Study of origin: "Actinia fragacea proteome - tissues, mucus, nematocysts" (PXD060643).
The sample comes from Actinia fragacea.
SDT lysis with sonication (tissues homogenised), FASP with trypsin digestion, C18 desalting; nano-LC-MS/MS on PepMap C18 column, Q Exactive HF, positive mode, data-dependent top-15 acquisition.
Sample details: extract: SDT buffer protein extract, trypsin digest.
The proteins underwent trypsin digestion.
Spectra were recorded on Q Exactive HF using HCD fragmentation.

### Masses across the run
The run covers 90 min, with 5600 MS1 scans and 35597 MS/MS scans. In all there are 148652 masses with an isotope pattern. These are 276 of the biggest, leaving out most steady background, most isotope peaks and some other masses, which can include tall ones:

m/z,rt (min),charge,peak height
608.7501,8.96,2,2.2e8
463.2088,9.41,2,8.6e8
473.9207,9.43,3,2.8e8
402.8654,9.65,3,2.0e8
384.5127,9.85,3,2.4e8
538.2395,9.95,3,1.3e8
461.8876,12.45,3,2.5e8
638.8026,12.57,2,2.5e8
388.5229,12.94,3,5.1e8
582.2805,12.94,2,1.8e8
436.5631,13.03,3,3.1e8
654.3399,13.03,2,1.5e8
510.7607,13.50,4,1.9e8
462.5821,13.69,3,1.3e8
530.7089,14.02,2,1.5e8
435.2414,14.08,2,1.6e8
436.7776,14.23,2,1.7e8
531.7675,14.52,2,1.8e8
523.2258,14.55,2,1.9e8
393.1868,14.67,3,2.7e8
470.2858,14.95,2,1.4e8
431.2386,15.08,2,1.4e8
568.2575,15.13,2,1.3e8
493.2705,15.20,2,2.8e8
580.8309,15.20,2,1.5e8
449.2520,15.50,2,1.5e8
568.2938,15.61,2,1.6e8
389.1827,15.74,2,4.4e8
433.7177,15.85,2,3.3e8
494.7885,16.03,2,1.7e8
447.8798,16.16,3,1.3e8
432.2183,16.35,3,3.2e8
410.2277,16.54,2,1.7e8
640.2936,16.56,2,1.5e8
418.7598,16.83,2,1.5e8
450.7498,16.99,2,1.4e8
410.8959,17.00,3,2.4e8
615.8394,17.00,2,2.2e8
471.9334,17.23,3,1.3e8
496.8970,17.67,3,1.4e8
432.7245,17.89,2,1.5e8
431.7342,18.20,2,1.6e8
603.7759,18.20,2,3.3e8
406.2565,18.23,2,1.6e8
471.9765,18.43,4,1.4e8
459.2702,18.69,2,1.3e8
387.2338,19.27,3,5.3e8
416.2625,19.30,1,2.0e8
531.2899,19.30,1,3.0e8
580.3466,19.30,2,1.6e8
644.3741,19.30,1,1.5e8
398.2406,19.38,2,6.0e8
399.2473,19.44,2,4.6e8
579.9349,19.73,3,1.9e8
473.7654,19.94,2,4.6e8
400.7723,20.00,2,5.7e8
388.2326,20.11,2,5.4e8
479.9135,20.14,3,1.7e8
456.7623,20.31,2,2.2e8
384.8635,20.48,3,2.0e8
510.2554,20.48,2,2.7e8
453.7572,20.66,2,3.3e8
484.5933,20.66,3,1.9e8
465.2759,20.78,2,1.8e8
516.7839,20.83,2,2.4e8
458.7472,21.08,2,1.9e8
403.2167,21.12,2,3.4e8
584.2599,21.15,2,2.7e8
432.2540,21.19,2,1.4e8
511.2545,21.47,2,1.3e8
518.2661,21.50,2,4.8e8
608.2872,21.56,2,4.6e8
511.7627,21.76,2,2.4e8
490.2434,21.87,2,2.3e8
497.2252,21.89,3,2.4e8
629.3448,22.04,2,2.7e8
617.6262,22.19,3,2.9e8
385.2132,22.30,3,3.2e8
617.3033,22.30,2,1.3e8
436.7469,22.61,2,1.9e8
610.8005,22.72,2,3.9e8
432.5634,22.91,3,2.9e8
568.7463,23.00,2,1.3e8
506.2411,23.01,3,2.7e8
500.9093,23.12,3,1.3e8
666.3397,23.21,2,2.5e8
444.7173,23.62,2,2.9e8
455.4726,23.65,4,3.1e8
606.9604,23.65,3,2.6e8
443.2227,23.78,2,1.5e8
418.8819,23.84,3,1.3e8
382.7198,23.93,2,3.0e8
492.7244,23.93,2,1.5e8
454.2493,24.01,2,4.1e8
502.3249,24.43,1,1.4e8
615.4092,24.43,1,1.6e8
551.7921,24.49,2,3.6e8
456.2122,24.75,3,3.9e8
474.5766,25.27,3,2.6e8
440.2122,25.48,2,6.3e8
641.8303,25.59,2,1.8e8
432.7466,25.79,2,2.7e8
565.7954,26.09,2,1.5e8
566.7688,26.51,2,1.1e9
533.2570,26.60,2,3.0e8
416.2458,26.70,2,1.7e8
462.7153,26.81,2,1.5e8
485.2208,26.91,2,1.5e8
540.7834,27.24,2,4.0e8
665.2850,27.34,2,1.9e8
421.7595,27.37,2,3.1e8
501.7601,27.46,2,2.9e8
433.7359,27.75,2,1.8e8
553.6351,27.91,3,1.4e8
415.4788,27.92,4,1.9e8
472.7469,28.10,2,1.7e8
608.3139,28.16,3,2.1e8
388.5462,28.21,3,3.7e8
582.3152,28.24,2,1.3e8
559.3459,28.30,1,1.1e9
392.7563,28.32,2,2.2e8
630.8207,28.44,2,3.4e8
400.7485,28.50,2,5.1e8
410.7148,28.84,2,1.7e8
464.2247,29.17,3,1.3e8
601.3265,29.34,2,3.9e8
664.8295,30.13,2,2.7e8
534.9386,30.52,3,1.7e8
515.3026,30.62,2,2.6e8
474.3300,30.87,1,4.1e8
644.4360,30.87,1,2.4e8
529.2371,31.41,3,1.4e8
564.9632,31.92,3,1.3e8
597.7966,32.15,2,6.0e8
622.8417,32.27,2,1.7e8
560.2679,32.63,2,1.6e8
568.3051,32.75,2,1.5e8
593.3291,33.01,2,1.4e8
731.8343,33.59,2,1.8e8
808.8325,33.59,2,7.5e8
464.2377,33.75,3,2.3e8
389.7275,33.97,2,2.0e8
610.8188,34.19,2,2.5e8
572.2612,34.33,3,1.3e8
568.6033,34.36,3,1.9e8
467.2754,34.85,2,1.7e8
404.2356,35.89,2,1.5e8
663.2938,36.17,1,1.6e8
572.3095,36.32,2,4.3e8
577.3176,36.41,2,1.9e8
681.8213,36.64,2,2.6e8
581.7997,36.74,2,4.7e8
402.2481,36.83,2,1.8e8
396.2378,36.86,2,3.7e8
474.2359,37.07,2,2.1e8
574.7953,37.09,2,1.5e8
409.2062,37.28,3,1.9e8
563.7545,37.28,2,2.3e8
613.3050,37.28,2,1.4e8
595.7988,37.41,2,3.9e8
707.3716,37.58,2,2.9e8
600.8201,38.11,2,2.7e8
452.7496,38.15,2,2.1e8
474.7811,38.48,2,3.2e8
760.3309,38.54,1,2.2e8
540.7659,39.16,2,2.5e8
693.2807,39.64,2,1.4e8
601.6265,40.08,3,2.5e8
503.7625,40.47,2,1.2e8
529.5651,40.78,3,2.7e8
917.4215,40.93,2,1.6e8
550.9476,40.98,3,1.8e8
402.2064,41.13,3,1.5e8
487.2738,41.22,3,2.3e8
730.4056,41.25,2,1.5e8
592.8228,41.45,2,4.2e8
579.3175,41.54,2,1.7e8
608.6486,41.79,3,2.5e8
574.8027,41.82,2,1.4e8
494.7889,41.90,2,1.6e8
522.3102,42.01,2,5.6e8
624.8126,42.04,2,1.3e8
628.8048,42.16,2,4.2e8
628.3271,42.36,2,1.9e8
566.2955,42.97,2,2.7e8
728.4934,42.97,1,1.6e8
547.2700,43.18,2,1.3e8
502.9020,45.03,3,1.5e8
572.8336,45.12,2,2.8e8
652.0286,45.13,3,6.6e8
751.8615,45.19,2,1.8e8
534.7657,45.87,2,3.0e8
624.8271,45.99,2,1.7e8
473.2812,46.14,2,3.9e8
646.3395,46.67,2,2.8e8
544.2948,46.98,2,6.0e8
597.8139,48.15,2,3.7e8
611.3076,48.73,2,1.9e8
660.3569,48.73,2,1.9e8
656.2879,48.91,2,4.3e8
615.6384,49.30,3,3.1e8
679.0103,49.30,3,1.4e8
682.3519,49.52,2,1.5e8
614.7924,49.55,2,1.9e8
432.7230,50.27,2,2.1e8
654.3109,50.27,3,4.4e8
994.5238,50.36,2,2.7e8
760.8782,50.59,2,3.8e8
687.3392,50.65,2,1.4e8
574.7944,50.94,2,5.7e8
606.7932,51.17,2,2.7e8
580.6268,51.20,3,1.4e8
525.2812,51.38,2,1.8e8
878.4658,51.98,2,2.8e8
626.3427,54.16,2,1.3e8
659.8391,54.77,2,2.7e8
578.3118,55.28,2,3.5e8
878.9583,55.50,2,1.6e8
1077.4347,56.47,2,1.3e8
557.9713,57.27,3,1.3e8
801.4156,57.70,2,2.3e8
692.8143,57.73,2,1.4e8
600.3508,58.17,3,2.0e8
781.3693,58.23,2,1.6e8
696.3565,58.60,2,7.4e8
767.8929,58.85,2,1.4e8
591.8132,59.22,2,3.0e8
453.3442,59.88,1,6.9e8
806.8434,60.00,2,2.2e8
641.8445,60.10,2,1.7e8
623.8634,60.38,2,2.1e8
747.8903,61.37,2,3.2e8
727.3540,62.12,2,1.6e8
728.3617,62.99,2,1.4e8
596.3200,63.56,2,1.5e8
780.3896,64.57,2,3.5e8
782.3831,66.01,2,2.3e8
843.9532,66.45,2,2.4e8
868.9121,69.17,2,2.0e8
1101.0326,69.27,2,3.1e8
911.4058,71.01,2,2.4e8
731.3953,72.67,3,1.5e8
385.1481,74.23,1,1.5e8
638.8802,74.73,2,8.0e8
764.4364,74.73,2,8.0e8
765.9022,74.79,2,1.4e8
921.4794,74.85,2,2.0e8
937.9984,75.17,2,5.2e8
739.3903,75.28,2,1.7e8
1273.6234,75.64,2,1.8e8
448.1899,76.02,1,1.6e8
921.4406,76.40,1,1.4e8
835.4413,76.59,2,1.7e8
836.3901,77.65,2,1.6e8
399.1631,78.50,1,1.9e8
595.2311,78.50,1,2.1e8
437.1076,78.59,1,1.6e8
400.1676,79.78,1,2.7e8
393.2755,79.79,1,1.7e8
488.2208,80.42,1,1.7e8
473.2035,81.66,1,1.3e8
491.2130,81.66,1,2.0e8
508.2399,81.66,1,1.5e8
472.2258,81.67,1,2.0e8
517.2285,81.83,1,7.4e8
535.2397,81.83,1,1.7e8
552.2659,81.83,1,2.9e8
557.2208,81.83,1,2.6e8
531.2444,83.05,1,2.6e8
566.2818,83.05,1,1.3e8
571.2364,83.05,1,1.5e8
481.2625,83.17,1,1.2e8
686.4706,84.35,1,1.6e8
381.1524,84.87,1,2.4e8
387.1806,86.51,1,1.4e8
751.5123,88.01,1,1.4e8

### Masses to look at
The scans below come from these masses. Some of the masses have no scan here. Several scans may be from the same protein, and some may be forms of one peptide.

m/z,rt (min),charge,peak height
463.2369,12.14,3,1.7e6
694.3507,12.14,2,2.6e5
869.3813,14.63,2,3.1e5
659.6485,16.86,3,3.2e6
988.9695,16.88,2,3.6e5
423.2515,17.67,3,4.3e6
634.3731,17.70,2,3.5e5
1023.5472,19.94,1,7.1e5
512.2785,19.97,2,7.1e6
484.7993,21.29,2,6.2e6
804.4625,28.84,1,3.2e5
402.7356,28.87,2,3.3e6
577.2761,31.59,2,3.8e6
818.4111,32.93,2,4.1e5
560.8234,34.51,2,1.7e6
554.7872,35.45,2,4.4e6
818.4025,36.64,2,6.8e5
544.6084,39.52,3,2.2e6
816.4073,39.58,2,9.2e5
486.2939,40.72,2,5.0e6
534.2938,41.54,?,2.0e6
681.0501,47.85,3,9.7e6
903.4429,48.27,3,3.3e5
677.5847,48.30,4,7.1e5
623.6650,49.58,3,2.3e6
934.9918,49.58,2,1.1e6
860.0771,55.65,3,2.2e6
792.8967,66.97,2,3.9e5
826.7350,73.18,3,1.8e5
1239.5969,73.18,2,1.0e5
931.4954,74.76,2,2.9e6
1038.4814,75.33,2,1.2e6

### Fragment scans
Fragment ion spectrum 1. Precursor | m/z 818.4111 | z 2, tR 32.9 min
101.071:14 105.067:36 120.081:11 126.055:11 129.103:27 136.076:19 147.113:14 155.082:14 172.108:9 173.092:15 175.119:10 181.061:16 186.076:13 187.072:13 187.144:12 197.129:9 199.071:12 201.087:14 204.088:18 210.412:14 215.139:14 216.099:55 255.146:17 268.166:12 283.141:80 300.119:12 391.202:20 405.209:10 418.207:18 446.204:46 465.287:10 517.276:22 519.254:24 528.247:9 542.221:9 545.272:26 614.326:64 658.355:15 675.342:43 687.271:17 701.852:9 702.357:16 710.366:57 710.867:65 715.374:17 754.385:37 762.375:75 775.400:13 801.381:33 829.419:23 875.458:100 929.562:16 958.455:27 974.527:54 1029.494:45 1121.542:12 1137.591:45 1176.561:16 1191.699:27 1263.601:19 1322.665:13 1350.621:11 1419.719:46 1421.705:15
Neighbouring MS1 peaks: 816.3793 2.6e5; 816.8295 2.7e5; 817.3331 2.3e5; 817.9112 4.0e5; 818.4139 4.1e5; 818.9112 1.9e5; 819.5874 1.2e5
Possible peptides:
1) SQPGQYVLSGVNNGSK as its M+1 isotope: 0.99
Interpreted peaks: y9+ 875.458 | int(QPG) 283.141 | y8+ 762.375 | y14++ isotope 710.867 | y14++ 710.366 | b2+ 216.099 | y10+ 974.527 | y14+ 1419.719 | int(PGQY) 446.204 | y11+ 1137.591 | y7+ 675.342 | y1-H2O+ 129.103 | int(PGQYV) 545.272 | y5+ 519.254 | immonium Y 136.076 | y14-NH3++ isotope 702.357 | int(PGQYVL) 658.355 | y1+ 147.113 | immonium Q 101.071 | y13+ 1322.665 | b2-NH3+ 199.071 | y4+ 405.209 | y14-NH3++ 701.852

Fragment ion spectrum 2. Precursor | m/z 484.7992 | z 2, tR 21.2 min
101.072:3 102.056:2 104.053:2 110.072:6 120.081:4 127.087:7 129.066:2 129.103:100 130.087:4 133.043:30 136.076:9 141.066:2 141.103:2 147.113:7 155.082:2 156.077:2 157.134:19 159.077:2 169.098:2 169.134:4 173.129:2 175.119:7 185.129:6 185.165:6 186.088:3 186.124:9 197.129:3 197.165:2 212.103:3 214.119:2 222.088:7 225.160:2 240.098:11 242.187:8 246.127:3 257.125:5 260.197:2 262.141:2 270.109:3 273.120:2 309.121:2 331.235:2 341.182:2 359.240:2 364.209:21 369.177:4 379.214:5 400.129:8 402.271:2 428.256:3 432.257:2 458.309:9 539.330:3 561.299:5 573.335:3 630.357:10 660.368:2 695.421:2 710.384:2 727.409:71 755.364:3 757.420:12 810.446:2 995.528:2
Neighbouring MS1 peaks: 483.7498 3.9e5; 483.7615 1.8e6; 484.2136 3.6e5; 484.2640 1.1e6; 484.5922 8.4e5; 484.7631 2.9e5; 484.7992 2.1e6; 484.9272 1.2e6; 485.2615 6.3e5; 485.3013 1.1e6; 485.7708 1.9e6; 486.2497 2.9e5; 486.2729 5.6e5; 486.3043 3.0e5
Possible peptides:
1) KLPQQNLK: 0.45
Interpreted peaks: y1-H2O+ 129.103 | y6+ 727.409 | y6++ 364.209 | y5+ 630.357 | b2+ 242.187 | y1+ 147.113 | y1-NH3+ 130.087 | immonium Q 101.072 | b2-NH3+ 225.160 | y2+ 260.197 | y6-NH3+ 710.384
Probable co-eluting peptide: ALGGASGQDGVHAALK (3+, m/z 484.59): b2+ 185.129 | y3+ 331.235 | y4+ 402.271 | y5+ 539.330 | y7+ 695.421 | y8+ 810.446 | y10+ 995.528

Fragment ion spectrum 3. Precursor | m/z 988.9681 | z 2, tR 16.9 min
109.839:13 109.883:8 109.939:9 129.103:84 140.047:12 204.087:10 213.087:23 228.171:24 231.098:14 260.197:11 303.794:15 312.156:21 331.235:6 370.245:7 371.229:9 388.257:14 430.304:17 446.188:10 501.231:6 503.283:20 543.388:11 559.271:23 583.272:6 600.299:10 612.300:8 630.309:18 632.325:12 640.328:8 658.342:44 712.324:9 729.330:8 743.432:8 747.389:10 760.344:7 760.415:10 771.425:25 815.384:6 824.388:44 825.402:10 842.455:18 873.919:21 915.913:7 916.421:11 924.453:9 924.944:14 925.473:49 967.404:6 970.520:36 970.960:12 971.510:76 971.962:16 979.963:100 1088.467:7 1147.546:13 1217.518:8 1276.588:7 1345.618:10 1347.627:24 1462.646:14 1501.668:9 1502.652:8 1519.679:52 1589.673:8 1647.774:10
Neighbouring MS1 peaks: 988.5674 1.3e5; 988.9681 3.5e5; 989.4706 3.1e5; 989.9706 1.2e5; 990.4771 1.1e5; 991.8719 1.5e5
Possible peptides:
1) ETVKGDAEEEEKEDQLK: 0.99
Interpreted peaks: parent-H2O++ 979.963 | y1-H2O+ 129.103 | y13+ 1519.679 | y14++ 824.388 | int(VK) 228.171 | y11+ 1347.627 | b2-H2O+ 213.087 | b3-H2O+ 312.156 | y15++ 873.919 | y4+ 503.283 | b6+ 630.309 | y12+ 1462.646 | b2+ 231.098 | y3+ 388.257 | y9+ 1147.546 | y5+ 632.325 | b16++ isotope 916.421 | y2+ 260.197 | y14+ 1647.774 | b12+ 1345.618 | y6+ 760.415 | y13-H2O+ 1501.668 | y16++ 924.453 | y3-NH3+ 371.229 | b6-H2O+ 612.300 | b11+ 1217.518 | y13-NH3+ 1502.652 | b14+ 1589.673 | b16++ 915.913 | b10+ 1088.467 | y10+ 1276.588 | y3-H2O+ 370.245 | y13++ 760.344 | y14-H2O++ 815.384 | int(KEDQ) 501.231

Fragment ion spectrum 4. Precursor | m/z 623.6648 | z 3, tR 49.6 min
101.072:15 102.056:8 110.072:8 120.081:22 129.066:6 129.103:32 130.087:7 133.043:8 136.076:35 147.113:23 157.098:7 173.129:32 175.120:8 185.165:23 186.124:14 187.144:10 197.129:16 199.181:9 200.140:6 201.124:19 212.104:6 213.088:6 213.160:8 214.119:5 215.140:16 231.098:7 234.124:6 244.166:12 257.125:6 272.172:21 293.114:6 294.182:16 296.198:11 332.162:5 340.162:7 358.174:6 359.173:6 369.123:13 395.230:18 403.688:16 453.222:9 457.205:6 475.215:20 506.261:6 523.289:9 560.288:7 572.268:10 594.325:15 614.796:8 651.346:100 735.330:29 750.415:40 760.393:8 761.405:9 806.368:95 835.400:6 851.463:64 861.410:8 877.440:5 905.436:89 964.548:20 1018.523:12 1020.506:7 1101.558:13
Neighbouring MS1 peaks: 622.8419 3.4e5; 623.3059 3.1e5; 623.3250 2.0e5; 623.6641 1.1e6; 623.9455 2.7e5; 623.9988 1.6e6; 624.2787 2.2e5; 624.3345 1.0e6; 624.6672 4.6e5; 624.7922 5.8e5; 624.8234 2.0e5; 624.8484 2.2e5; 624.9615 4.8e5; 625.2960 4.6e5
Possible peptides:
1) KGSSDPYAVITVGAQTFK: 0.99
Interpreted peaks: y6+ 651.346 | b8+ 806.368 | b9+ 905.436 | y8+ 851.463 | y7+ 750.415 | immonium Y 136.076 | y1-H2O+ 129.103 | int(TV-CO) 173.129 | b7+ 735.330 | y1+ 147.113 | int(VI-CO) 185.165 | immonium F 120.081 | y9+ 964.548 | b5+ 475.215 | int(TV) 201.124 | y3+ 395.230 | int(IT) 215.140 | int(IT-H2O) 197.129 | b8++ 403.688 | y2+ 294.182 | immonium Q 101.072 | y5+ 594.325 | b2+ 186.124 | b11-H2O+ 1101.558 | b10+ 1018.523 | int(IT-CO) 187.144 | b6+ 572.268 | y4+ 523.289 | b9++ 453.222 | int(VI) 213.160 | y1-NH3+ 130.087 | int(VG) 157.098 | b11++ 560.288 | int(GAQ) 257.125 | y4-NH3+ 506.261 | b5-H2O+ 457.205 | int(DP) 213.088 | int(GAQT) 358.174 | int(GA) 129.066 | int(PYA) 332.162 | a9+ 877.440

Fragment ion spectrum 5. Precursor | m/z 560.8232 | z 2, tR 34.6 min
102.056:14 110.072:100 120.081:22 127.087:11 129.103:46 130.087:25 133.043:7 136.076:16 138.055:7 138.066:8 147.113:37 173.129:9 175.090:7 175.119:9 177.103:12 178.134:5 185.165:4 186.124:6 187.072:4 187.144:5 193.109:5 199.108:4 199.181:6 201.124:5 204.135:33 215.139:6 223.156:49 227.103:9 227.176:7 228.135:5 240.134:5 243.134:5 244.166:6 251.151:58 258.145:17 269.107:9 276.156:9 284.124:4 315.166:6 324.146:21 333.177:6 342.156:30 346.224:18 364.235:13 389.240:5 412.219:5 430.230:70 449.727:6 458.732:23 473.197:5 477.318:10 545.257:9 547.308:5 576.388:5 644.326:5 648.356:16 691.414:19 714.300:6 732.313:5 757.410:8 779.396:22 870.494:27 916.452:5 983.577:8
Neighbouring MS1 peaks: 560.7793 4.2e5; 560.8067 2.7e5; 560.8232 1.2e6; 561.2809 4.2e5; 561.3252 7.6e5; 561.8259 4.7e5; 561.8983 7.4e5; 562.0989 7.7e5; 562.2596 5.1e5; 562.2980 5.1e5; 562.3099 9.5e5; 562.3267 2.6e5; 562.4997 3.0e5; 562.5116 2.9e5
Possible peptides:
1) HLLLVDPEGK: 0.99
Interpreted peaks: immonium H 110.072 | y4+ 430.230 | b2+ 251.151 | a2+ 223.156 | y1-H2O+ 129.103 | y1+ 147.113 | y2+ 204.135 | y8+ 870.494 | y1-NH3+ 130.087 | b6+ 691.414 | b3-H2O+ 346.224 | immonium E 102.056 | b3+ 364.235 | b4+ 477.318 | int(PE) 227.103 | y5+ 545.257 | y7+ 757.410 | y9+ 983.577 | int(LL) 227.176 | y2-H2O+ 186.124 | int(LL-CO) 199.181 | y3-H2O+ 315.166 | y3+ 333.177 | y4-H2O+ 412.219 | y6+ 644.326 | b5+ 576.388 | int(PE-CO) 199.108 | int(PEG) 284.124 | int(EG) 187.072

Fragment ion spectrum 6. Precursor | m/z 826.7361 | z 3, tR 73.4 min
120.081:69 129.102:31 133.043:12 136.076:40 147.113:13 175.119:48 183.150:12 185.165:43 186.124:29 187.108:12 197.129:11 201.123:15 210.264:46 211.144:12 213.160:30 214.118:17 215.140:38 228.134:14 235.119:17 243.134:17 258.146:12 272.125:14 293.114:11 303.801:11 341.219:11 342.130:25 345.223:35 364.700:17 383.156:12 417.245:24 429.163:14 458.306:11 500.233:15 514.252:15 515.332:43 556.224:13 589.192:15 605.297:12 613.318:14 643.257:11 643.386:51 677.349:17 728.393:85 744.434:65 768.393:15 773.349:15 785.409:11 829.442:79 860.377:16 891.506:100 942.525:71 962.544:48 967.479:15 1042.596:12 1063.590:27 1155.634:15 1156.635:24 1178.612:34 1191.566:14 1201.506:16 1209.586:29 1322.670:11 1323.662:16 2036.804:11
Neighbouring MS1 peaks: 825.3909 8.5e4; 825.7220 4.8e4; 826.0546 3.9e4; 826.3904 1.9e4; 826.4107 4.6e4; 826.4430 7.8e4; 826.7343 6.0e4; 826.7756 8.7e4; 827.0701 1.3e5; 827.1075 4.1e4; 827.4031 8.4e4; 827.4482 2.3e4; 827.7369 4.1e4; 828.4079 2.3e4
Possible peptides:
1) LVEDGVC(cam)SPEDVDTAFTQGLGLR: 0.99
Interpreted peaks: y8+ 891.506 | immonium F 120.081 | y7+ 744.434 | y6+ 643.386 | y1+ 175.119 | y9+ 962.544 | y5+ 515.332 | a2+ 185.165 | y3+ 345.223 | y11+ 1178.612 | b2+ 213.160 | y10+ 1063.590 | int(PED) 342.130 | b11+ 1201.506 | b8+ 860.377 | b7+ 773.349 | b5+ 514.252 | int(DGV) 272.125 | b6+ 613.318 | int(GLG) 228.134 | int(SPED) 429.163 | int(PEDVD) 556.224 | immonium C(cam) 133.043 | y4+ 458.306 | int(GLGL) 341.219

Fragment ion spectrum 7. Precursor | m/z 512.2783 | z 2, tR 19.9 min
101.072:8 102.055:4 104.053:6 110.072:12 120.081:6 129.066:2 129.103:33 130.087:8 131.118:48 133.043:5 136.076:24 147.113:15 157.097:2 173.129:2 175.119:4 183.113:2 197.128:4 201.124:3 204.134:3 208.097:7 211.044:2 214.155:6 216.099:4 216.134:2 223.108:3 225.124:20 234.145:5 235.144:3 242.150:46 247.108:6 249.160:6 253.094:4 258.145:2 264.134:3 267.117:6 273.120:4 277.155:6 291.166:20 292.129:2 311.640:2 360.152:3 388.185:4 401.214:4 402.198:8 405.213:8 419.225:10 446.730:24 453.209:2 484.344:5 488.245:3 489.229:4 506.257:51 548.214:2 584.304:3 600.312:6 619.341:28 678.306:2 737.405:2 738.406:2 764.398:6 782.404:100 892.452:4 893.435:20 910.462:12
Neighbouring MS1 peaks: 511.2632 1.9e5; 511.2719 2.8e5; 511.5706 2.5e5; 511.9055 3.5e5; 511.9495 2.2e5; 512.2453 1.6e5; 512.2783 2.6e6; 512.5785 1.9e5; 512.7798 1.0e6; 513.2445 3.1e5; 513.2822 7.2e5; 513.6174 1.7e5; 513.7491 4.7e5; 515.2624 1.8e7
Possible peptides:
1) IQYLSQGSK: 0.99
Interpreted peaks: y7+ 782.404 | y5+ 506.257 | b2+ 242.150 | y1-H2O+ 129.103 | y6+ 619.341 | immonium Y 136.076 | y8-H2O++ 446.730 | y8-NH3+ 893.435 | b2-NH3+ 225.124 | y3+ 291.166 | y1+ 147.113 | y8+ 910.462 | y4+ 419.225 | b3+ 405.213 | y4-NH3+ 402.198 | immonium Q 101.072 | y1-NH3+ 130.087 | int(YL) 277.155 | int(YL-CO) 249.160 | a2+ 214.155 | y7-H2O+ 764.398 | y2+ 234.145 | y4-H2O+ 401.214 | b3-NH3+ 388.185 | int(SQG) 273.120 | int(SQ) 216.099 | y5-NH3+ 489.229 | y8-H2O+ 892.452 | int(LS) 201.124 | y5-H2O+ 488.245 | int(SQGS) 360.152 | int(QY-CO) 264.134 | int(LS-CO) 173.129 | y2-H2O+ 216.134 | int(QY) 292.129 | int(LS-H2O) 183.113

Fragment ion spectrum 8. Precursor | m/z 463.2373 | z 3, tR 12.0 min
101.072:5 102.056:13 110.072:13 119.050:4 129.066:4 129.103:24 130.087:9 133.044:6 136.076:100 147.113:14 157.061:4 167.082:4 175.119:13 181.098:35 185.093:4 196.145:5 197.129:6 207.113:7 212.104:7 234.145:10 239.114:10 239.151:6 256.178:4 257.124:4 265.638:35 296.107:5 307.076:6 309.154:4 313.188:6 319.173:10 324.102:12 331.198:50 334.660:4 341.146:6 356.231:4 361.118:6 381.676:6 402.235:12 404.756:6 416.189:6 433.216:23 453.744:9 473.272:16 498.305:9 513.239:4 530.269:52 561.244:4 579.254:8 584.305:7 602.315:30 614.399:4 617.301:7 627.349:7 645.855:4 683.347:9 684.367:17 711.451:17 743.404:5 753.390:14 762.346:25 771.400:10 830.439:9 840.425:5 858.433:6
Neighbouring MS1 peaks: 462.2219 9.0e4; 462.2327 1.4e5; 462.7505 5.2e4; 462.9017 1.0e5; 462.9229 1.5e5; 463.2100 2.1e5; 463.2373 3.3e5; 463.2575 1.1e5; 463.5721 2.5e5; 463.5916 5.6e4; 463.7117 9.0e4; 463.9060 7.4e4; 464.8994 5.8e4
Possible peptides:
1) VRLEEGSSPNSGR: 0.99
Interpreted peaks: y5+ 530.269 | y5++ 265.638 | y4+ 433.216 | b6+ 684.367 | b7-H2O+ 753.390 | immonium E 102.056 | y1+ 175.119 | y3+ 319.173 | b7+ 771.400 | b4+ 498.305 | a8+ 830.439 | b5+ 627.349 | y6+ 617.301 | b8+ 858.433 | y4-NH3+ 416.189 | b2-NH3+ 239.151 | a7+ 743.404 | b8-H2O+ 840.425 | y5-NH3++ 257.124 | y5-NH3+ 513.239 | y6++ 309.154 | b2+ 256.178

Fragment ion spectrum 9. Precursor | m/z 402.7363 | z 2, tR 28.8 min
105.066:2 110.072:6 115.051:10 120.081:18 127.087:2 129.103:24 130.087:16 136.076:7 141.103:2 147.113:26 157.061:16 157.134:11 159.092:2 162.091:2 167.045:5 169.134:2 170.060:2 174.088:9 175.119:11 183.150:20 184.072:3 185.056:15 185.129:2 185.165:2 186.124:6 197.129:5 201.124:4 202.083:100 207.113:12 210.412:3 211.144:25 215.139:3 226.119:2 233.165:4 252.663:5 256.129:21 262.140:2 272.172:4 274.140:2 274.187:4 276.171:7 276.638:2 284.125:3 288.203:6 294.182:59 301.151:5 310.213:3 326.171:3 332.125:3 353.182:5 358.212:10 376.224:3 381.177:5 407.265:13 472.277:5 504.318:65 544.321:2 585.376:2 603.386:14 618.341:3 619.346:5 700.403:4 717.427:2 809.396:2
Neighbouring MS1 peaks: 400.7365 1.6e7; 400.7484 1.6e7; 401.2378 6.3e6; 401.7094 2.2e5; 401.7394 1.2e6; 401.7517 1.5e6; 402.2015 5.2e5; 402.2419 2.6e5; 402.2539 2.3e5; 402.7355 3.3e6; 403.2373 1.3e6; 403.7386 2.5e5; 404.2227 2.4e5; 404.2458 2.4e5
Possible peptides:
1) SNVPIFK: 0.99
Interpreted peaks: b2+ 202.083 | y4+ 504.318 | y2+ 294.182 | y1+ 147.113 | int(PI) 211.144 | y1-H2O+ 129.103 | int(PI-CO) 183.150 | immonium F 120.081 | y1-NH3+ 130.087 | b2-NH3+ 185.056 | y5+ 603.386 | y3+ 407.265 | int(PIF) 358.212 | a2+ 174.088 | y2-H2O+ 276.171 | int(VP) 197.129 | b4-NH3+ 381.177 | b3+ 301.151 | y4++ 252.663 | y6-NH3+ 700.403 | b3-NH3+ 284.125 | int(VPI) 310.213 | b2-H2O+ 184.072 | y6+ 717.427 | int(VP-CO) 169.134

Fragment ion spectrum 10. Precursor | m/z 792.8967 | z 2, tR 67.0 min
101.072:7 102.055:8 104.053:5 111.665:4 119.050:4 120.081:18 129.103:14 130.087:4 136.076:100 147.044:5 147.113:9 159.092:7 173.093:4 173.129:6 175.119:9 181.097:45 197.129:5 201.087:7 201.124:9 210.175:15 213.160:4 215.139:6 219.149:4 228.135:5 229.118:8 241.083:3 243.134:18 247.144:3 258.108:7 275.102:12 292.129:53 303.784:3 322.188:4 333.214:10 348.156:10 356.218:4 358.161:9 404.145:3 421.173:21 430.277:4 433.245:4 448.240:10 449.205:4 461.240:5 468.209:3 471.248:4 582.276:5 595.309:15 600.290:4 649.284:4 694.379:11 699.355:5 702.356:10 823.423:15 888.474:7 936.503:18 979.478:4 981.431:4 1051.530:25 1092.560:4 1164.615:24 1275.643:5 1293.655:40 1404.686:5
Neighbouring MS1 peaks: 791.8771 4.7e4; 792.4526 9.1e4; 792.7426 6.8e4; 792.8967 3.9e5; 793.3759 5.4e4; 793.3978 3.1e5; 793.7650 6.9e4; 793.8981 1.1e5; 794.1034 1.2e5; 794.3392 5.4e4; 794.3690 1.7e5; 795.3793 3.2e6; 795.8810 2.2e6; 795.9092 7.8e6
Possible peptides:
1) YQELDIEVFDSVK: 0.99
Interpreted peaks: immonium Y 136.076 | b2+ 292.129 | y11+ 1293.655 | y9+ 1051.530 | y10+ 1164.615 | b3+ 421.173 | immonium F 120.081 | int(EL) 243.134 | y8+ 936.503 | y7+ 823.423 | y5+ 595.309 | y1-H2O+ 129.103 | b2-NH3+ 275.102 | y6+ 694.379 | y3+ 333.214 | y12-H2O++ 702.356 | y4+ 448.240 | int(LD-CO) 201.124 | y1+ 147.113 | int(ELD) 358.161 | int(LD) 229.118 | immonium E 102.055 | immonium Q 101.072 | int(QE) 258.108 | int(EL-CO) 215.139 | y11-H2O+ 1275.643 | y12-NH3+ 1404.686 | int(VF-CO) 219.149 | int(ELDI) 471.248 | b5+ 649.284 | int(VFDS) 449.205 | y1-NH3+ 130.087 | int(VF) 247.144 | b3-NH3+ 404.145

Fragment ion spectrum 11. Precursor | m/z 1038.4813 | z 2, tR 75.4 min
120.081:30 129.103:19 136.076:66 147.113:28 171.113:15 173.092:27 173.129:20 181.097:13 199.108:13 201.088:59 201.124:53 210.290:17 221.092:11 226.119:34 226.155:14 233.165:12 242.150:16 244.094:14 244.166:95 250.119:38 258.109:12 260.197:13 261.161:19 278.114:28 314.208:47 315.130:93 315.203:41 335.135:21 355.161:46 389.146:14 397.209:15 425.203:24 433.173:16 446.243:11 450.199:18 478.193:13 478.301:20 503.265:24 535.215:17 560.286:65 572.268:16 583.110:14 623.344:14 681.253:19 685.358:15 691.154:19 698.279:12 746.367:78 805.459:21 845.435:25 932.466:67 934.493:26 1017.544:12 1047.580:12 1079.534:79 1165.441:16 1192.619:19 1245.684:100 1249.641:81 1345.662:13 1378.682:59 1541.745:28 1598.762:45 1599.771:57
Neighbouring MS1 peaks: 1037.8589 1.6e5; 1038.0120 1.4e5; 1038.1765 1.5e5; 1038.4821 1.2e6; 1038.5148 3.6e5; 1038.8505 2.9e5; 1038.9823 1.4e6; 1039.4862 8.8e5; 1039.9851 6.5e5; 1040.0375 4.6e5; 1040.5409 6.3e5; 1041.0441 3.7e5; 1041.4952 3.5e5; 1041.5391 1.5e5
Possible peptides:
1) AENYGYEGLFSVWGGMAPK: 0.99
Interpreted peaks: y2+ 244.166 | b3+ 315.130 | y12+ 1249.641 | y10+ 1079.534 | y7+ 746.367 | y9+ 932.466 | immonium Y 136.076 | y6+ 560.286 | b2+ 201.088 | y13+ 1378.682 | y15+ isotope 1599.771 | y15+ 1598.762 | y3+ 315.203 | int(NY-CO) 250.119 | immonium F 120.081 | y14+ 1541.745 | y1+ 147.113 | int(NY) 278.114 | a2+ 173.092 | y8+ 845.435 | y5+ 503.265 | int(NYG) 335.135 | b6-NH3+ 681.253 | y1-H2O+ 129.103 | y11+ 1192.619 | int(LF) 261.161 | a4+ 450.199 | b5+ 535.215 | int(GL) 171.113 | y2-H2O+ 226.155 | int(EN) 244.094 | b4+ 478.193 | int(LF-CO) 233.165 | b6+ 698.279 | y4+ 446.243 | int(YG) 221.092

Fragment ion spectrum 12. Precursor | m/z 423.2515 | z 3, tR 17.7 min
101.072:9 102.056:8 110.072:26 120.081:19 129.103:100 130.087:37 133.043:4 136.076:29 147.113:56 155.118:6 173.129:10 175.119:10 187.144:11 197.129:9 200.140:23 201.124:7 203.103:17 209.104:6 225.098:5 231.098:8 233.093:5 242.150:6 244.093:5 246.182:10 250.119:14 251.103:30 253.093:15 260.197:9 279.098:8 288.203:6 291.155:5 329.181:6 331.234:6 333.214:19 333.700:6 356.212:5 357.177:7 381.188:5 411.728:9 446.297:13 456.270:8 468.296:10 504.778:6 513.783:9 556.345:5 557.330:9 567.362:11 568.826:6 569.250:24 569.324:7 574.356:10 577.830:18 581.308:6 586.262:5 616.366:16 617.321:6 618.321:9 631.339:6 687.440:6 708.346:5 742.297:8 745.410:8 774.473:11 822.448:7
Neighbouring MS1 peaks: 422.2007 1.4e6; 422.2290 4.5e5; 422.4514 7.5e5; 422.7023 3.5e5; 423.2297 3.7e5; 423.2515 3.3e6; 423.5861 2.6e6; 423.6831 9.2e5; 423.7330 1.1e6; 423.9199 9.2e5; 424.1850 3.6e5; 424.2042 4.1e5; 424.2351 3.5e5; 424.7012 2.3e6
Possible peptides:
1) LKDHSLQISVK: 0.99
Interpreted peaks: y1-H2O+ 129.103 | y1+ 147.113 | y1-NH3+ 130.087 | immonium H 110.072 | y3+ 333.214 | y10++ 577.830 | y4+ 446.297 | y7+ 774.473 | y2+ 246.182 | y5+ 574.356 | y5-NH3+ 557.330 | y9++ 513.783 | b7++ 411.728 | immonium Q 101.072 | y8++ 456.270 | b7+ 822.448 | y10-H2O++ isotope 569.324 | y9-H2O++ 504.778 | y10-H2O++ 568.826 | y6+ 687.440 | int(SLQ) 329.181 | b5+ 581.308 | b5++ 291.155 | int(KDH) 381.188 | y5-H2O+ 556.345

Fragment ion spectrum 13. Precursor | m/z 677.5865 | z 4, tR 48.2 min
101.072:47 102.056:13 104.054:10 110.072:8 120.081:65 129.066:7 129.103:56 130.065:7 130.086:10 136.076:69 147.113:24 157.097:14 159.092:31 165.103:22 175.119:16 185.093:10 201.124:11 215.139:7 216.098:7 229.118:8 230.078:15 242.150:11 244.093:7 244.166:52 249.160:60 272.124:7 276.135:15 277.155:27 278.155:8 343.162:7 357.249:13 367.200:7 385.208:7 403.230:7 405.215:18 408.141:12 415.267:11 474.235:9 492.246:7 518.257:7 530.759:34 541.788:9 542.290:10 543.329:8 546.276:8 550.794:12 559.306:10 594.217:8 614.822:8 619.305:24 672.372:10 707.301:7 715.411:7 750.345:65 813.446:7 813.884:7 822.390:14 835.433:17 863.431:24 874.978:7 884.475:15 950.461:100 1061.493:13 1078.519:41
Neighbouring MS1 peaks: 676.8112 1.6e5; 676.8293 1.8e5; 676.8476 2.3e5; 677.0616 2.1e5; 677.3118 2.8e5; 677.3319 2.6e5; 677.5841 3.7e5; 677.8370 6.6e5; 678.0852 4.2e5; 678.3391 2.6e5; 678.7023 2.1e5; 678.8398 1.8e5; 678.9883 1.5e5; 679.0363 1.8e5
Possible peptides:
1) KASKPAVEMGTQQDGDIDYEWLPK as its M+1 isotope: 0.90
Interpreted peaks: y7+ 950.461 | immonium Y 136.076 | y1-H2O+ 129.103 | y2+ 244.166 | immonium Q 101.072 | immonium W 159.092 | y1+ 147.113 | y6+ 835.433 | b16++ 822.390 | immonium E 102.056 | y3+ 357.249 | b11++ 550.794 | int(DYE) 408.141 | b4+ 415.267 | b11-H2O++ isotope 542.290 | y5+ 672.372 | immonium M 104.054 | y1-NH3+ 130.086 | b11-H2O++ 541.788 | y4+ 543.329 | int(DYEW) 594.217 | b12++ 614.822 | b16-NH3++ 813.884

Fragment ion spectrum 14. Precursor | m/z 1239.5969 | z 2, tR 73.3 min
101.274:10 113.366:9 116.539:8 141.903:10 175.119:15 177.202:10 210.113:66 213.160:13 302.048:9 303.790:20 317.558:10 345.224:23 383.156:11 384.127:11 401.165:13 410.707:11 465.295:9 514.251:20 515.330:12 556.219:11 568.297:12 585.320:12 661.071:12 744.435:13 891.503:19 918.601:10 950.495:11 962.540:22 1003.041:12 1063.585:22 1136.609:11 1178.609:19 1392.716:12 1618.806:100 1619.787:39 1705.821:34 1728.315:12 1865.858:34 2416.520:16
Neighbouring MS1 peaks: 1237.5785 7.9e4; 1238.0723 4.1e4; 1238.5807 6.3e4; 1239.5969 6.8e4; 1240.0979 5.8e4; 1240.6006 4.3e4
The same neutral mass as scan 6, at another charge and at about the same time. Recurring here: that scan's y1+, y3+, y5+, y7+, y8+, y9+, y10+ and y11+.
Possible peptides:
1) LVEDGVC(cam)SPEDVDTAFTQGLGLR: 0.99
Interpreted peaks: y15+ 1618.806 | y17+ 1865.858 | y16+ 1705.821 | y3+ 345.224 | y9+ 962.540 | y10+ 1063.585 | b5+ 514.251 | y11+ 1178.609 | y8+ 891.503 | y1+ 175.119 | b2+ 213.160 | y7+ 744.435 | int(VEDG) 401.165 | y5+ 515.330 | y13+ 1392.716

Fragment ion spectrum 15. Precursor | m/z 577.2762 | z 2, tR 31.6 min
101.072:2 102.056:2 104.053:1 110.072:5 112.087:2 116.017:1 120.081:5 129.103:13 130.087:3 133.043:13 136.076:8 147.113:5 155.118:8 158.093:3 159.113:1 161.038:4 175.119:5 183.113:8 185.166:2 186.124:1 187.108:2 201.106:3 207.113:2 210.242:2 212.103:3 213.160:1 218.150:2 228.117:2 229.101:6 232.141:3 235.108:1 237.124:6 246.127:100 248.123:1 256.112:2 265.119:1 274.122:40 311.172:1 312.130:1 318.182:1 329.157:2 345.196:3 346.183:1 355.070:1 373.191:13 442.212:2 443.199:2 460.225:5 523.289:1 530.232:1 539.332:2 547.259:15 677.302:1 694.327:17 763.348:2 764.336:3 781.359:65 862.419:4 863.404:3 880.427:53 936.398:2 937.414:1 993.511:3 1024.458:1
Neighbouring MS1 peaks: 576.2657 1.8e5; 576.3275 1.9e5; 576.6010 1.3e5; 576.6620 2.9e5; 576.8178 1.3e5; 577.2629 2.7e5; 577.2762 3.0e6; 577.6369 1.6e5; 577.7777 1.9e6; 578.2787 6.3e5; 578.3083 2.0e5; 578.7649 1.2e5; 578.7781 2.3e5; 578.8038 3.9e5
Possible peptides:
1) C(cam)LVSFSNNGR: 0.99
Interpreted peaks: a2+ 246.127 | y7+ 781.359 | y8+ 880.427 | b2+ 274.122 | b6+ 694.327 | y5+ 547.259 | a1+ 133.043 | b3+ 373.191 | immonium F 120.081 | b4+ 460.225 | y1+ 175.119 | y8-H2O+ 862.419 | y8-NH3+ 863.404 | y9+ 993.511 | a3+ 345.196 | y7-NH3+ 764.336 | y2+ 232.141 | y1-NH3+ 158.093 | y7-H2O+ 763.348 | y4-NH3+ 443.199 | int(VS) 187.108 | int(SF-CO) 207.113 | y3-NH3+ 329.157 | int(LV-CO) 185.166 | b2-H2O+ 256.112 | immonium R-NH3 112.087 | b4-H2O+ 442.212 | int(SF) 235.108 | y5-NH3+ 530.232 | y3+ 346.183 | int(LV) 213.160 | y6-NH3+ 677.302 | int(VS-CO) 159.113

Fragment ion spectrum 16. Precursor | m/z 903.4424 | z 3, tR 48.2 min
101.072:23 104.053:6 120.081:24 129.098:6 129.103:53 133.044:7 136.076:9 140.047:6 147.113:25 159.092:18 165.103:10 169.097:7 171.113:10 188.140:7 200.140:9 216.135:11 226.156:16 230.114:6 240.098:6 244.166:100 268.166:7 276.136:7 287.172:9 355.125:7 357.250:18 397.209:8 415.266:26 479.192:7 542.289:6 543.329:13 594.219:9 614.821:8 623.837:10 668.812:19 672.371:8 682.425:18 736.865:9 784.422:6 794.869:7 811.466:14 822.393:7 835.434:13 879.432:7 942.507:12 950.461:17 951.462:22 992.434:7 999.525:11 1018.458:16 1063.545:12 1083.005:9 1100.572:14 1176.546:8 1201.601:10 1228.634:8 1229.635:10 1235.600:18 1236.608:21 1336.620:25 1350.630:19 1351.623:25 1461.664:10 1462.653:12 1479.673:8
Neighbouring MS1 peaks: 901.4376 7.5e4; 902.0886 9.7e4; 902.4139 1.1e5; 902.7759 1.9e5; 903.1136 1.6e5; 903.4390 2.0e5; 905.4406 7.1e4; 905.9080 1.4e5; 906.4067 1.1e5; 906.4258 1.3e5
Possible peptides:
1) KASKPAVEMGTQQDGDIDYEWLPK as its M+2 isotope: 0.80
2) KASKPAVEMGTQQ(deam)DGDIDYEWLPK as its M+1 isotope: 0.20
Either deamidation, or the instrument picked a heavier isotope.
Interpreted peaks for the first candidate: y2+ 244.166 | y1-H2O+ 129.103 | b4+ 415.266 | y11+ isotope 1351.623 | y1+ 147.113 | immonium Q 101.072 | y7+ isotope 951.462 | y10+ isotope 1236.608 | y11+ 1350.630 | y3+ 357.250 | b7+ 682.425 | immonium W 159.092 | y10+ 1235.600 | y7+ 950.461 | y2-H2O+ 226.156 | b11+ 1100.572 | b8+ 811.466 | y6+ 835.434 | y4+ 543.329 | y8+ 1063.545 | b9+ 942.507 | b10+ 999.525 | int(SK) 216.135 | int(AV) 171.113 | y12-NH3+ 1461.664 | b12+ isotope 1229.635 | int(DYEW) 594.219 | b2+ 200.140 | immonium Y 136.076 | b3+ 287.172 | y5+ 672.371 | b12++ 614.821 | b12+ 1228.634 | int(PAVE) 397.209 | int(PAV) 268.166 | int(PA) 169.097 | b16++ 822.393 | int(SK-CO) 188.140 | int(YEW) 479.192 | y13-H2O++ 794.869 | int(TQ) 230.114 | immonium M 104.053

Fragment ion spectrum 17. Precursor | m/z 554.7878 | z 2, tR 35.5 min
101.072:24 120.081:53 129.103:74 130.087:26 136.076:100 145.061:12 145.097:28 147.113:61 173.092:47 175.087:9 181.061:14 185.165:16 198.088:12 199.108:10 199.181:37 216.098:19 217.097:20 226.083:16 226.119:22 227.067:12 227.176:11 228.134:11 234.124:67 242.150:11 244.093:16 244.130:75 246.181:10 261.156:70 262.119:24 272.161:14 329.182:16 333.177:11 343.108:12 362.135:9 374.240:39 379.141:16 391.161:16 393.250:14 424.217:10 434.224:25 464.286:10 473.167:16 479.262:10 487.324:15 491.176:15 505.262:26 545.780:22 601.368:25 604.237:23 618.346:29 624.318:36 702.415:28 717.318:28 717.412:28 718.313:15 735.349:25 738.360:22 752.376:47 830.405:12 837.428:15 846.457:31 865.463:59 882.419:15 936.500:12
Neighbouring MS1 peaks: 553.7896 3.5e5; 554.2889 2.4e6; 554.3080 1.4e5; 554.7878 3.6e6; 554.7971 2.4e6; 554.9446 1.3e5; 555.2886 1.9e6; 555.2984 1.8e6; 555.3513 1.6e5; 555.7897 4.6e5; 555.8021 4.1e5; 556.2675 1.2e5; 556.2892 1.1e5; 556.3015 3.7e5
Possible peptides:
1) ENYTNLINK: 0.99
Interpreted peaks: immonium Y 136.076 | y2-NH3+ 244.130 | y1-H2O+ 129.103 | y2+ 261.156 | y1+ 147.113 | y3+ 374.240 | int(LI-CO) 199.181 | y6+ 702.415 | b6-H2O+ 717.318 | y1-NH3+ 130.087 | y5+ 601.368 | b5-H2O+ 604.237 | parent-H2O++ 545.780 | a2+ 216.098 | b2+ 244.093 | int(TNL) 329.182 | b2-H2O+ 226.083 | b4-NH3+ 491.176 | y4+ 487.324 | b2-NH3+ 227.067 | b7-H2O+ 830.405 | int(LI) 227.176 | int(NL) 228.134

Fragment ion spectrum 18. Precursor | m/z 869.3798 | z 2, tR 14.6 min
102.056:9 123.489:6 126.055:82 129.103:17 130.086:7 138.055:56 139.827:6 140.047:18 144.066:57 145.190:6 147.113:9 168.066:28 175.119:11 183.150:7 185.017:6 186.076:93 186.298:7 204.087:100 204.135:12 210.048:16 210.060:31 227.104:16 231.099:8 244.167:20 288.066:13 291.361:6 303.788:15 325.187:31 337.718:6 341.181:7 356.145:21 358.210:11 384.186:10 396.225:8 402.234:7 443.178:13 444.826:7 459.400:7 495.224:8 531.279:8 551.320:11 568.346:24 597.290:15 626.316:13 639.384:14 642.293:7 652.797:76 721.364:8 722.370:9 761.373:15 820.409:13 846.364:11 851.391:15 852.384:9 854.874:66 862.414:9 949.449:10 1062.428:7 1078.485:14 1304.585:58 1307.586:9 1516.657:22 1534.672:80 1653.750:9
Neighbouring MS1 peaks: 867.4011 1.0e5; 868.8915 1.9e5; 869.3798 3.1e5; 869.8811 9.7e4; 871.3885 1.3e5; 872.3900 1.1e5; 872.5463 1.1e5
Possible peptides:
1) ETPEESTTEESAPK, carrying O-linked sugar of composition HexNAc1 (+203.079 Da) at an undetermined site: 0.90
Interpreted peaks: HexNAc oxonium 204.087 | HexNAc-H2O oxonium 186.076 | Y0+ 1534.672 | y12++ 652.797 | y12+ 1304.585 | HexNAc fragment oxonium 144.066 | HexNAc fragment oxonium 138.055 | HexNAc-2H2O oxonium 168.066 | int(PEE) 356.145 | y2+ 244.167 | y1-H2O+ 129.103 | int(PE) 227.104 | y7+ 761.373 | y10+ 1078.485 | int(PEES) 443.178 | y9+ 949.449 | y1+ 147.113 | y8+ 862.414 | a1+ 102.056 | b2+ 231.099 | y5+ 531.279 | y1-NH3+ 130.086 | y4+ 402.234

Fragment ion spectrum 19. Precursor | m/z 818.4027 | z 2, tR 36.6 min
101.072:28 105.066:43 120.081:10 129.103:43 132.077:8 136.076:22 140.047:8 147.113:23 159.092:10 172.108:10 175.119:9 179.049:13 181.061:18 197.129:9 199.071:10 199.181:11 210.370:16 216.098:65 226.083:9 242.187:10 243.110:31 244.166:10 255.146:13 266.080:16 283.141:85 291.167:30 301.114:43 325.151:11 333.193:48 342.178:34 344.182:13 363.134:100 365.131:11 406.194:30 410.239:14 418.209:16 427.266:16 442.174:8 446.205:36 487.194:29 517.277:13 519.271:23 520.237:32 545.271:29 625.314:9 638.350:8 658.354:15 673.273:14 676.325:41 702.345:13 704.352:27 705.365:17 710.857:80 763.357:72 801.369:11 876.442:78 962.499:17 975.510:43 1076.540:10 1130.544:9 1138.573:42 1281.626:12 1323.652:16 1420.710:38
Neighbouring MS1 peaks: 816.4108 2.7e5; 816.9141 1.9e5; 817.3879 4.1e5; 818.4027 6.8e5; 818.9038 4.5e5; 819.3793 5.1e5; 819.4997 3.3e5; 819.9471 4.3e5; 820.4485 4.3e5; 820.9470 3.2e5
Possible peptides:
1) SQPGQYVLSGVNN(deam)GSK: 0.98
Interpreted peaks: int(QPG) 283.141 | y14++ 710.857 | y9+ 876.442 | y8+ 763.357 | b2+ 216.098 | y1-H2O+ 129.103 | y10+ 975.510 | y11+ 1138.573 | y7+ 676.325 | y14+ 1420.710 | int(PGQY) 446.205 | y5+ 520.237 | y3+ 291.167 | y4+ 406.194 | int(PGQYV) 545.271 | immonium Q 101.072 | y1+ 147.113 | immonium Y 136.076 | y13+ 1323.652 | int(PGQYVL) 658.354 | y14-NH3++ 702.345 | b2-NH3+ 199.071

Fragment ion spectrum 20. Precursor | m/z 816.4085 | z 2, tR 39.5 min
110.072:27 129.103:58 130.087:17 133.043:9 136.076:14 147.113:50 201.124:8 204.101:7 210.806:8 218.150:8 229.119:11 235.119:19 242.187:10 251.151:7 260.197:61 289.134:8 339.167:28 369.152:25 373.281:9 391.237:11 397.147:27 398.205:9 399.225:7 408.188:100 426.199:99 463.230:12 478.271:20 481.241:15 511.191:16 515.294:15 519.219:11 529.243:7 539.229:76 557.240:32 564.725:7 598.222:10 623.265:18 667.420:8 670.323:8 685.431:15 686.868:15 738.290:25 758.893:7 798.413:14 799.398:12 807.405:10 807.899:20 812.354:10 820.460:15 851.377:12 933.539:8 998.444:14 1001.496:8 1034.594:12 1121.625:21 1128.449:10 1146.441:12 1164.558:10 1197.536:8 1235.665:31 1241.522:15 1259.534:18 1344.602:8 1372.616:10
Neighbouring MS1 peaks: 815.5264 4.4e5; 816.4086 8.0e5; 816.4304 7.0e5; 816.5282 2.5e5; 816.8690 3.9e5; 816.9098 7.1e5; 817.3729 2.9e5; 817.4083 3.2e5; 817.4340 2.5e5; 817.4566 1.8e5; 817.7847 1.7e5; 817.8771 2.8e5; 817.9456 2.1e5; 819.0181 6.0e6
Possible peptides:
1) DSGHNSTLSC(cam)SLILK: 0.99
Interpreted peaks: y2+ 260.197 | y1-H2O+ 129.103 | y1+ 147.113 | y11+ 1235.665 | b4+ 397.147 | immonium H 110.072 | a4+ 369.152 | y10+ 1121.625 | parent-NH3++ 807.899 | b12+ 1259.534 | y1-NH3+ 130.087 | b5+ 511.191 | y7+ 820.460 | b12-H2O+ 1241.522 | y12++ 686.868 | b11+ 1146.441 | y9+ 1034.594 | b13+ 1372.616 | parent-H2O++ 807.405 | y2-H2O+ 242.187 | b8+ 812.354 | b6+ 598.222 | y3+ 373.281 | immonium C(cam) 133.043 | y8+ 933.539 | y14++ 758.893 | b11-H2O++ 564.725

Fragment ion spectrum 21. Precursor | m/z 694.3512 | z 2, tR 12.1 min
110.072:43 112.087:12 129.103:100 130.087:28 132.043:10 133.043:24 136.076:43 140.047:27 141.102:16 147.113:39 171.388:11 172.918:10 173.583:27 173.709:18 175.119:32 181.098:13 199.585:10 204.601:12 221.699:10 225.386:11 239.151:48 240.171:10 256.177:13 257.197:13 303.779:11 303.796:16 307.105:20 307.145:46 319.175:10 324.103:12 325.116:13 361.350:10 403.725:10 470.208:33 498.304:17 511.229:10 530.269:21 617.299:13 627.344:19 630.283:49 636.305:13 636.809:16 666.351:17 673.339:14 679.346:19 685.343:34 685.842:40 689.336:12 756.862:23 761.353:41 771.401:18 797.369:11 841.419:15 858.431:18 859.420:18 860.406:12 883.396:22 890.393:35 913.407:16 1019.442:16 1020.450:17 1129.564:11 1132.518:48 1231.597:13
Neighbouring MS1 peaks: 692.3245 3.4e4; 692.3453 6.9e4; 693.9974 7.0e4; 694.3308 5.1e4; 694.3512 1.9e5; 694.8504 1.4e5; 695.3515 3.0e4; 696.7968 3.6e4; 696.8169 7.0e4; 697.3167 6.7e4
Same neutral mass as scan 8, in a different charge state and at about the same time. Recurring here: scan 8's b4+, b5+, b7+, b8+, y1+, y3+, y5+ and y6+.
Possible peptides:
1) VRLEEGSSPNSGR: 0.99
Interpreted peaks: y11+ 1132.518 | b2-NH3+ 239.151 | y8+ 761.353 | parent-NH3++ 685.842 | y9+ 890.393 | parent-H2O++ 685.343 | y1+ 175.119 | y5+ 530.269 | b5+ 627.344 | b7+ 771.401 | b8+ 858.431 | b4+ 498.304 | b6-H2O+ 666.351 | y10+ isotope 1020.450 | y12-NH3++ isotope 636.809 | y10+ 1019.442 | y6+ 617.299 | b2+ 256.177 | y12-NH3++ 636.305 | immonium R-NH3 112.087 | y3+ 319.175

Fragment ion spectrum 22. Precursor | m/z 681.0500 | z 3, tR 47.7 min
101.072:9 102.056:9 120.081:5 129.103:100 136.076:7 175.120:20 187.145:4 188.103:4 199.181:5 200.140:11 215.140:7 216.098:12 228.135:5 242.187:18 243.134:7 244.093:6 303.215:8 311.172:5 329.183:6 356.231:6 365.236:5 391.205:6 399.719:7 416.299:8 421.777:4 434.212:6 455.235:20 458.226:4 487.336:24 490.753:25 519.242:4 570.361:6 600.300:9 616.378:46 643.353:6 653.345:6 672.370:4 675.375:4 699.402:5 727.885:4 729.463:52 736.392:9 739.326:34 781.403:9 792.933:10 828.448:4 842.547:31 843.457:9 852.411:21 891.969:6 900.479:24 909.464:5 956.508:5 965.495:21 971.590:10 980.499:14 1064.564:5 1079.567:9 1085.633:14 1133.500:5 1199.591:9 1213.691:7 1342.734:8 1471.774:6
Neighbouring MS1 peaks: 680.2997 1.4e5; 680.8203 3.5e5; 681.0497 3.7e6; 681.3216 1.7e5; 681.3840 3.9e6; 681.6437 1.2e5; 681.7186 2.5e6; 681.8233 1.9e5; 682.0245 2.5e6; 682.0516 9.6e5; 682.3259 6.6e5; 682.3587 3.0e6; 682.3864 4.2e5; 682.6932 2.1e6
Possible peptides:
1) KVIDM(ox)HTNIATALLDQIK as its M+1 isotope: 0.35
2) KVIDMH(ox)TNIATALLDQIK as its M+1 isotope: 0.05
These differ only in where the modification sits.
Interpreted peaks for the first candidate: y1-H2O+ 129.103 | y6+ 729.463 | y5+ 616.378 | y14++ 792.933 | immonium Q 101.072 | y6-H2O++ 356.231 | y6++ 365.236

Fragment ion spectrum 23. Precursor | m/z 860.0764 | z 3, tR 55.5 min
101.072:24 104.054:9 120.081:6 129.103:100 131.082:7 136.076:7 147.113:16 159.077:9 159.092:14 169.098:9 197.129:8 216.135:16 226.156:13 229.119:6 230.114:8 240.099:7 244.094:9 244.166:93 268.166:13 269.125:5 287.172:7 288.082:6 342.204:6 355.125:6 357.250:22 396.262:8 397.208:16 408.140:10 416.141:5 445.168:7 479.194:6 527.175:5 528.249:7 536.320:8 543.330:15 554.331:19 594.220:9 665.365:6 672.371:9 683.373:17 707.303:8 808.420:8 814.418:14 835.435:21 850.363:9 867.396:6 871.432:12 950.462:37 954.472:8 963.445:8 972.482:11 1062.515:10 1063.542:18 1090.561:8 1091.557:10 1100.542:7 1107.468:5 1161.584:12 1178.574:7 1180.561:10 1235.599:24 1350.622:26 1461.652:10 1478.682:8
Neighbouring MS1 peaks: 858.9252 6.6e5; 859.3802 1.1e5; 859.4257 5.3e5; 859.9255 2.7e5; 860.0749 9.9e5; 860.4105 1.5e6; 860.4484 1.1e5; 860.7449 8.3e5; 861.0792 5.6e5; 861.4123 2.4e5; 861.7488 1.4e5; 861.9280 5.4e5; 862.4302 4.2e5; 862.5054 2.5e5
Possible peptides:
1) ASKPAVEMGTQQDGDIDYEWLPK: 0.99
Interpreted peaks: y1-H2O+ 129.103 | y2+ 244.166 | y7+ 950.462 | y11+ 1350.622 | y10+ 1235.599 | immonium Q 101.072 | y3+ 357.250 | y6+ 835.435 | b6+ 554.331 | y8+ 1063.542 | b7+ 683.373 | int(SK) 216.135 | int(PAVE) 397.208 | y1+ 147.113 | y4+ 543.330 | immonium W 159.092 | b8+ 814.418 | int(PAV) 268.166 | y2-H2O+ 226.156 | b9+ 871.432 | b10+ 972.482 | int(DYE) 408.140 | y12-NH3+ 1461.652 | int(QD) 244.094 | y5+ 672.371 | immonium M 104.054 | b2+ 159.077 | int(PA) 169.098 | int(DYEW) 594.220 | b6-H2O+ 536.320 | y12+ 1478.682 | b10-H2O+ 954.472 | int(KPAV) 396.262 | int(TQ) 230.114 | immonium Y 136.076 | b3+ 287.172 | int(PAVEM) 528.249 | a2+ 131.082 | y9+ 1178.574 | b11+ 1100.542 | int(VE) 229.119 | int(YEW) 479.194 | int(DGD) 288.082 | b7-H2O+ 665.365 | int(QDGD) 416.141

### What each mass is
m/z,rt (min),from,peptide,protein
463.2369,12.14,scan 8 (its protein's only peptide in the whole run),VRLEEGSSPNSGR,Uncharacterized protein LOC116300438 (A0A6P8IAJ6) (rests on one peptide)
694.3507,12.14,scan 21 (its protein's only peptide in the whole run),VRLEEGSSPNSGR,Uncharacterized protein LOC116300438 (A0A6P8IAJ6) (rests on one peptide)
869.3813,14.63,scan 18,"ETPEESTTEESAPK plus O-linked sugar of composition HexNAc1 (+203.079 Da), site not determined",Translocon-associated protein subunit alpha (A0A6P8IVP0)
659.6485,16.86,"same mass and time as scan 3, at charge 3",ETVKGDAEEEEKEDQLK,Translocon-associated protein subunit alpha (A0A6P8IVP0)
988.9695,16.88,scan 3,ETVKGDAEEEEKEDQLK,Translocon-associated protein subunit alpha (A0A6P8IVP0)
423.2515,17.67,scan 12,LKDHSLQISVK,Extended synaptotagmin-2-A-like isoform X1 (A0A6P8IIN0)
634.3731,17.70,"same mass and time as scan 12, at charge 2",LKDHSLQISVK,Extended synaptotagmin-2-A-like isoform X1 (A0A6P8IIN0)
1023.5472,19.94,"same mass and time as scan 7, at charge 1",IQYLSQGSK,Extended synaptotagmin-2-A-like isoform X1 (A0A6P8IIN0)
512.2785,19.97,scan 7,IQYLSQGSK,Extended synaptotagmin-2-A-like isoform X1 (A0A6P8IIN0)
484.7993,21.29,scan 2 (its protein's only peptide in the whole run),KLPQQNLK (only a guess),"Kinesin-like protein KIF16B (A0A6P8J3R7), if the peptide is right (rests on one peptide)"
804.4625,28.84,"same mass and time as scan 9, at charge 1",SNVPIFK,Uncharacterized protein LOC116297388 (A0A6P8I9Y6)
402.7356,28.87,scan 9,SNVPIFK,Uncharacterized protein LOC116297388 (A0A6P8I9Y6)
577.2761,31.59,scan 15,C(cam)LVSFSNNGR,Translocon-associated protein subunit alpha (A0A6P8IVP0)
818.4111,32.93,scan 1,SQPGQYVLSGVNNGSK as its M+1 isotope,SHC-transforming protein 1-like (A0A6P8I717)
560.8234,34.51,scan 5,HLLLVDPEGK,SHC-transforming protein 1-like (A0A6P8I717)
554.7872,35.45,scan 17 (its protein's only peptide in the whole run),ENYTNLINK,Uncharacterized protein LOC116307485 (A0A6P8J6V5) (rests on one peptide)
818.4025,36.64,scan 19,SQPGQYVLSGVNN(deam)GSK,SHC-transforming protein 1-like (A0A6P8I717)
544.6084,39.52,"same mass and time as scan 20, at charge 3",DSGHNSTLSC(cam)SLILK,Extended synaptotagmin-2-A-like isoform X1 (A0A6P8IIN0)
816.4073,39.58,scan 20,DSGHNSTLSC(cam)SLILK,Extended synaptotagmin-2-A-like isoform X1 (A0A6P8IIN0)
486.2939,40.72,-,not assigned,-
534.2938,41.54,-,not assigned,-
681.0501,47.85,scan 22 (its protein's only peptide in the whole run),KVIDM(ox)HTNIATALLDQIK as its M+1 isotope (only a guess),"Sec1 family domain-containing protein 1-like (A0A6P8HT79), if the peptide is right (rests on one peptide)"
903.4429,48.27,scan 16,KASKPAVEMGTQQDGDIDYEWLPK as its M+2 isotope (uncertain),Translocon-associated protein subunit alpha (A0A6P8IVP0)
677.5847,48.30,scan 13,KASKPAVEMGTQQDGDIDYEWLPK as its M+1 isotope,Translocon-associated protein subunit alpha (A0A6P8IVP0)
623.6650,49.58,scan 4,KGSSDPYAVITVGAQTFK,Extended synaptotagmin-2-A-like isoform X1 (A0A6P8IIN0)
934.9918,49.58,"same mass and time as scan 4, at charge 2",KGSSDPYAVITVGAQTFK,Extended synaptotagmin-2-A-like isoform X1 (A0A6P8IIN0)
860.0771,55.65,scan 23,ASKPAVEMGTQQDGDIDYEWLPK,Translocon-associated protein subunit alpha (A0A6P8IVP0)
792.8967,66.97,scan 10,YQELDIEVFDSVK,Extended synaptotagmin-2-A-like isoform X1 (A0A6P8IIN0)
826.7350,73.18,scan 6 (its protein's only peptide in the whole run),LVEDGVC(cam)SPEDVDTAFTQGLGLR,Lambda-crystallin-like isoform X1 (A0A6P8IQ58) (rests on one peptide)
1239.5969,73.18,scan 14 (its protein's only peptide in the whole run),LVEDGVC(cam)SPEDVDTAFTQGLGLR,Lambda-crystallin-like isoform X1 (A0A6P8IQ58) (rests on one peptide)
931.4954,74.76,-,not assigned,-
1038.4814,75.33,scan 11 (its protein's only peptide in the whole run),AENYGYEGLFSVWGGMAPK,LOW QUALITY PROTEIN: ammonium transporter Rh type C-like (A0A6P8H7X6) (rests on one peptide)

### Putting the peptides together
- Scans 1, 5 and 19: 2 peptides of SHC-transforming protein 1-like (LOC116299283, A0A6P8I717, Actinia tenebrosa). These scans cover residues 436-451 and 453-462 of its 503 residues.
- Scans 3, 13, 15, 16, 18 and 23: 5 peptides of Translocon-associated protein subunit alpha (LOC116305411, A0A6P8IVP0, Actinia tenebrosa). These scans cover residues 68-98, 125-134 and 258-281 of its 309 residues.
- Scans 4, 7, 10, 12 and 20: 5 peptides of Extended synaptotagmin-2-A-like isoform X1 (LOC116301742, A0A6P8IIN0, Actinia tenebrosa). These scans cover residues 341-358, 525-537, 567-581, 648-656 and 720-730 of its 772 residues.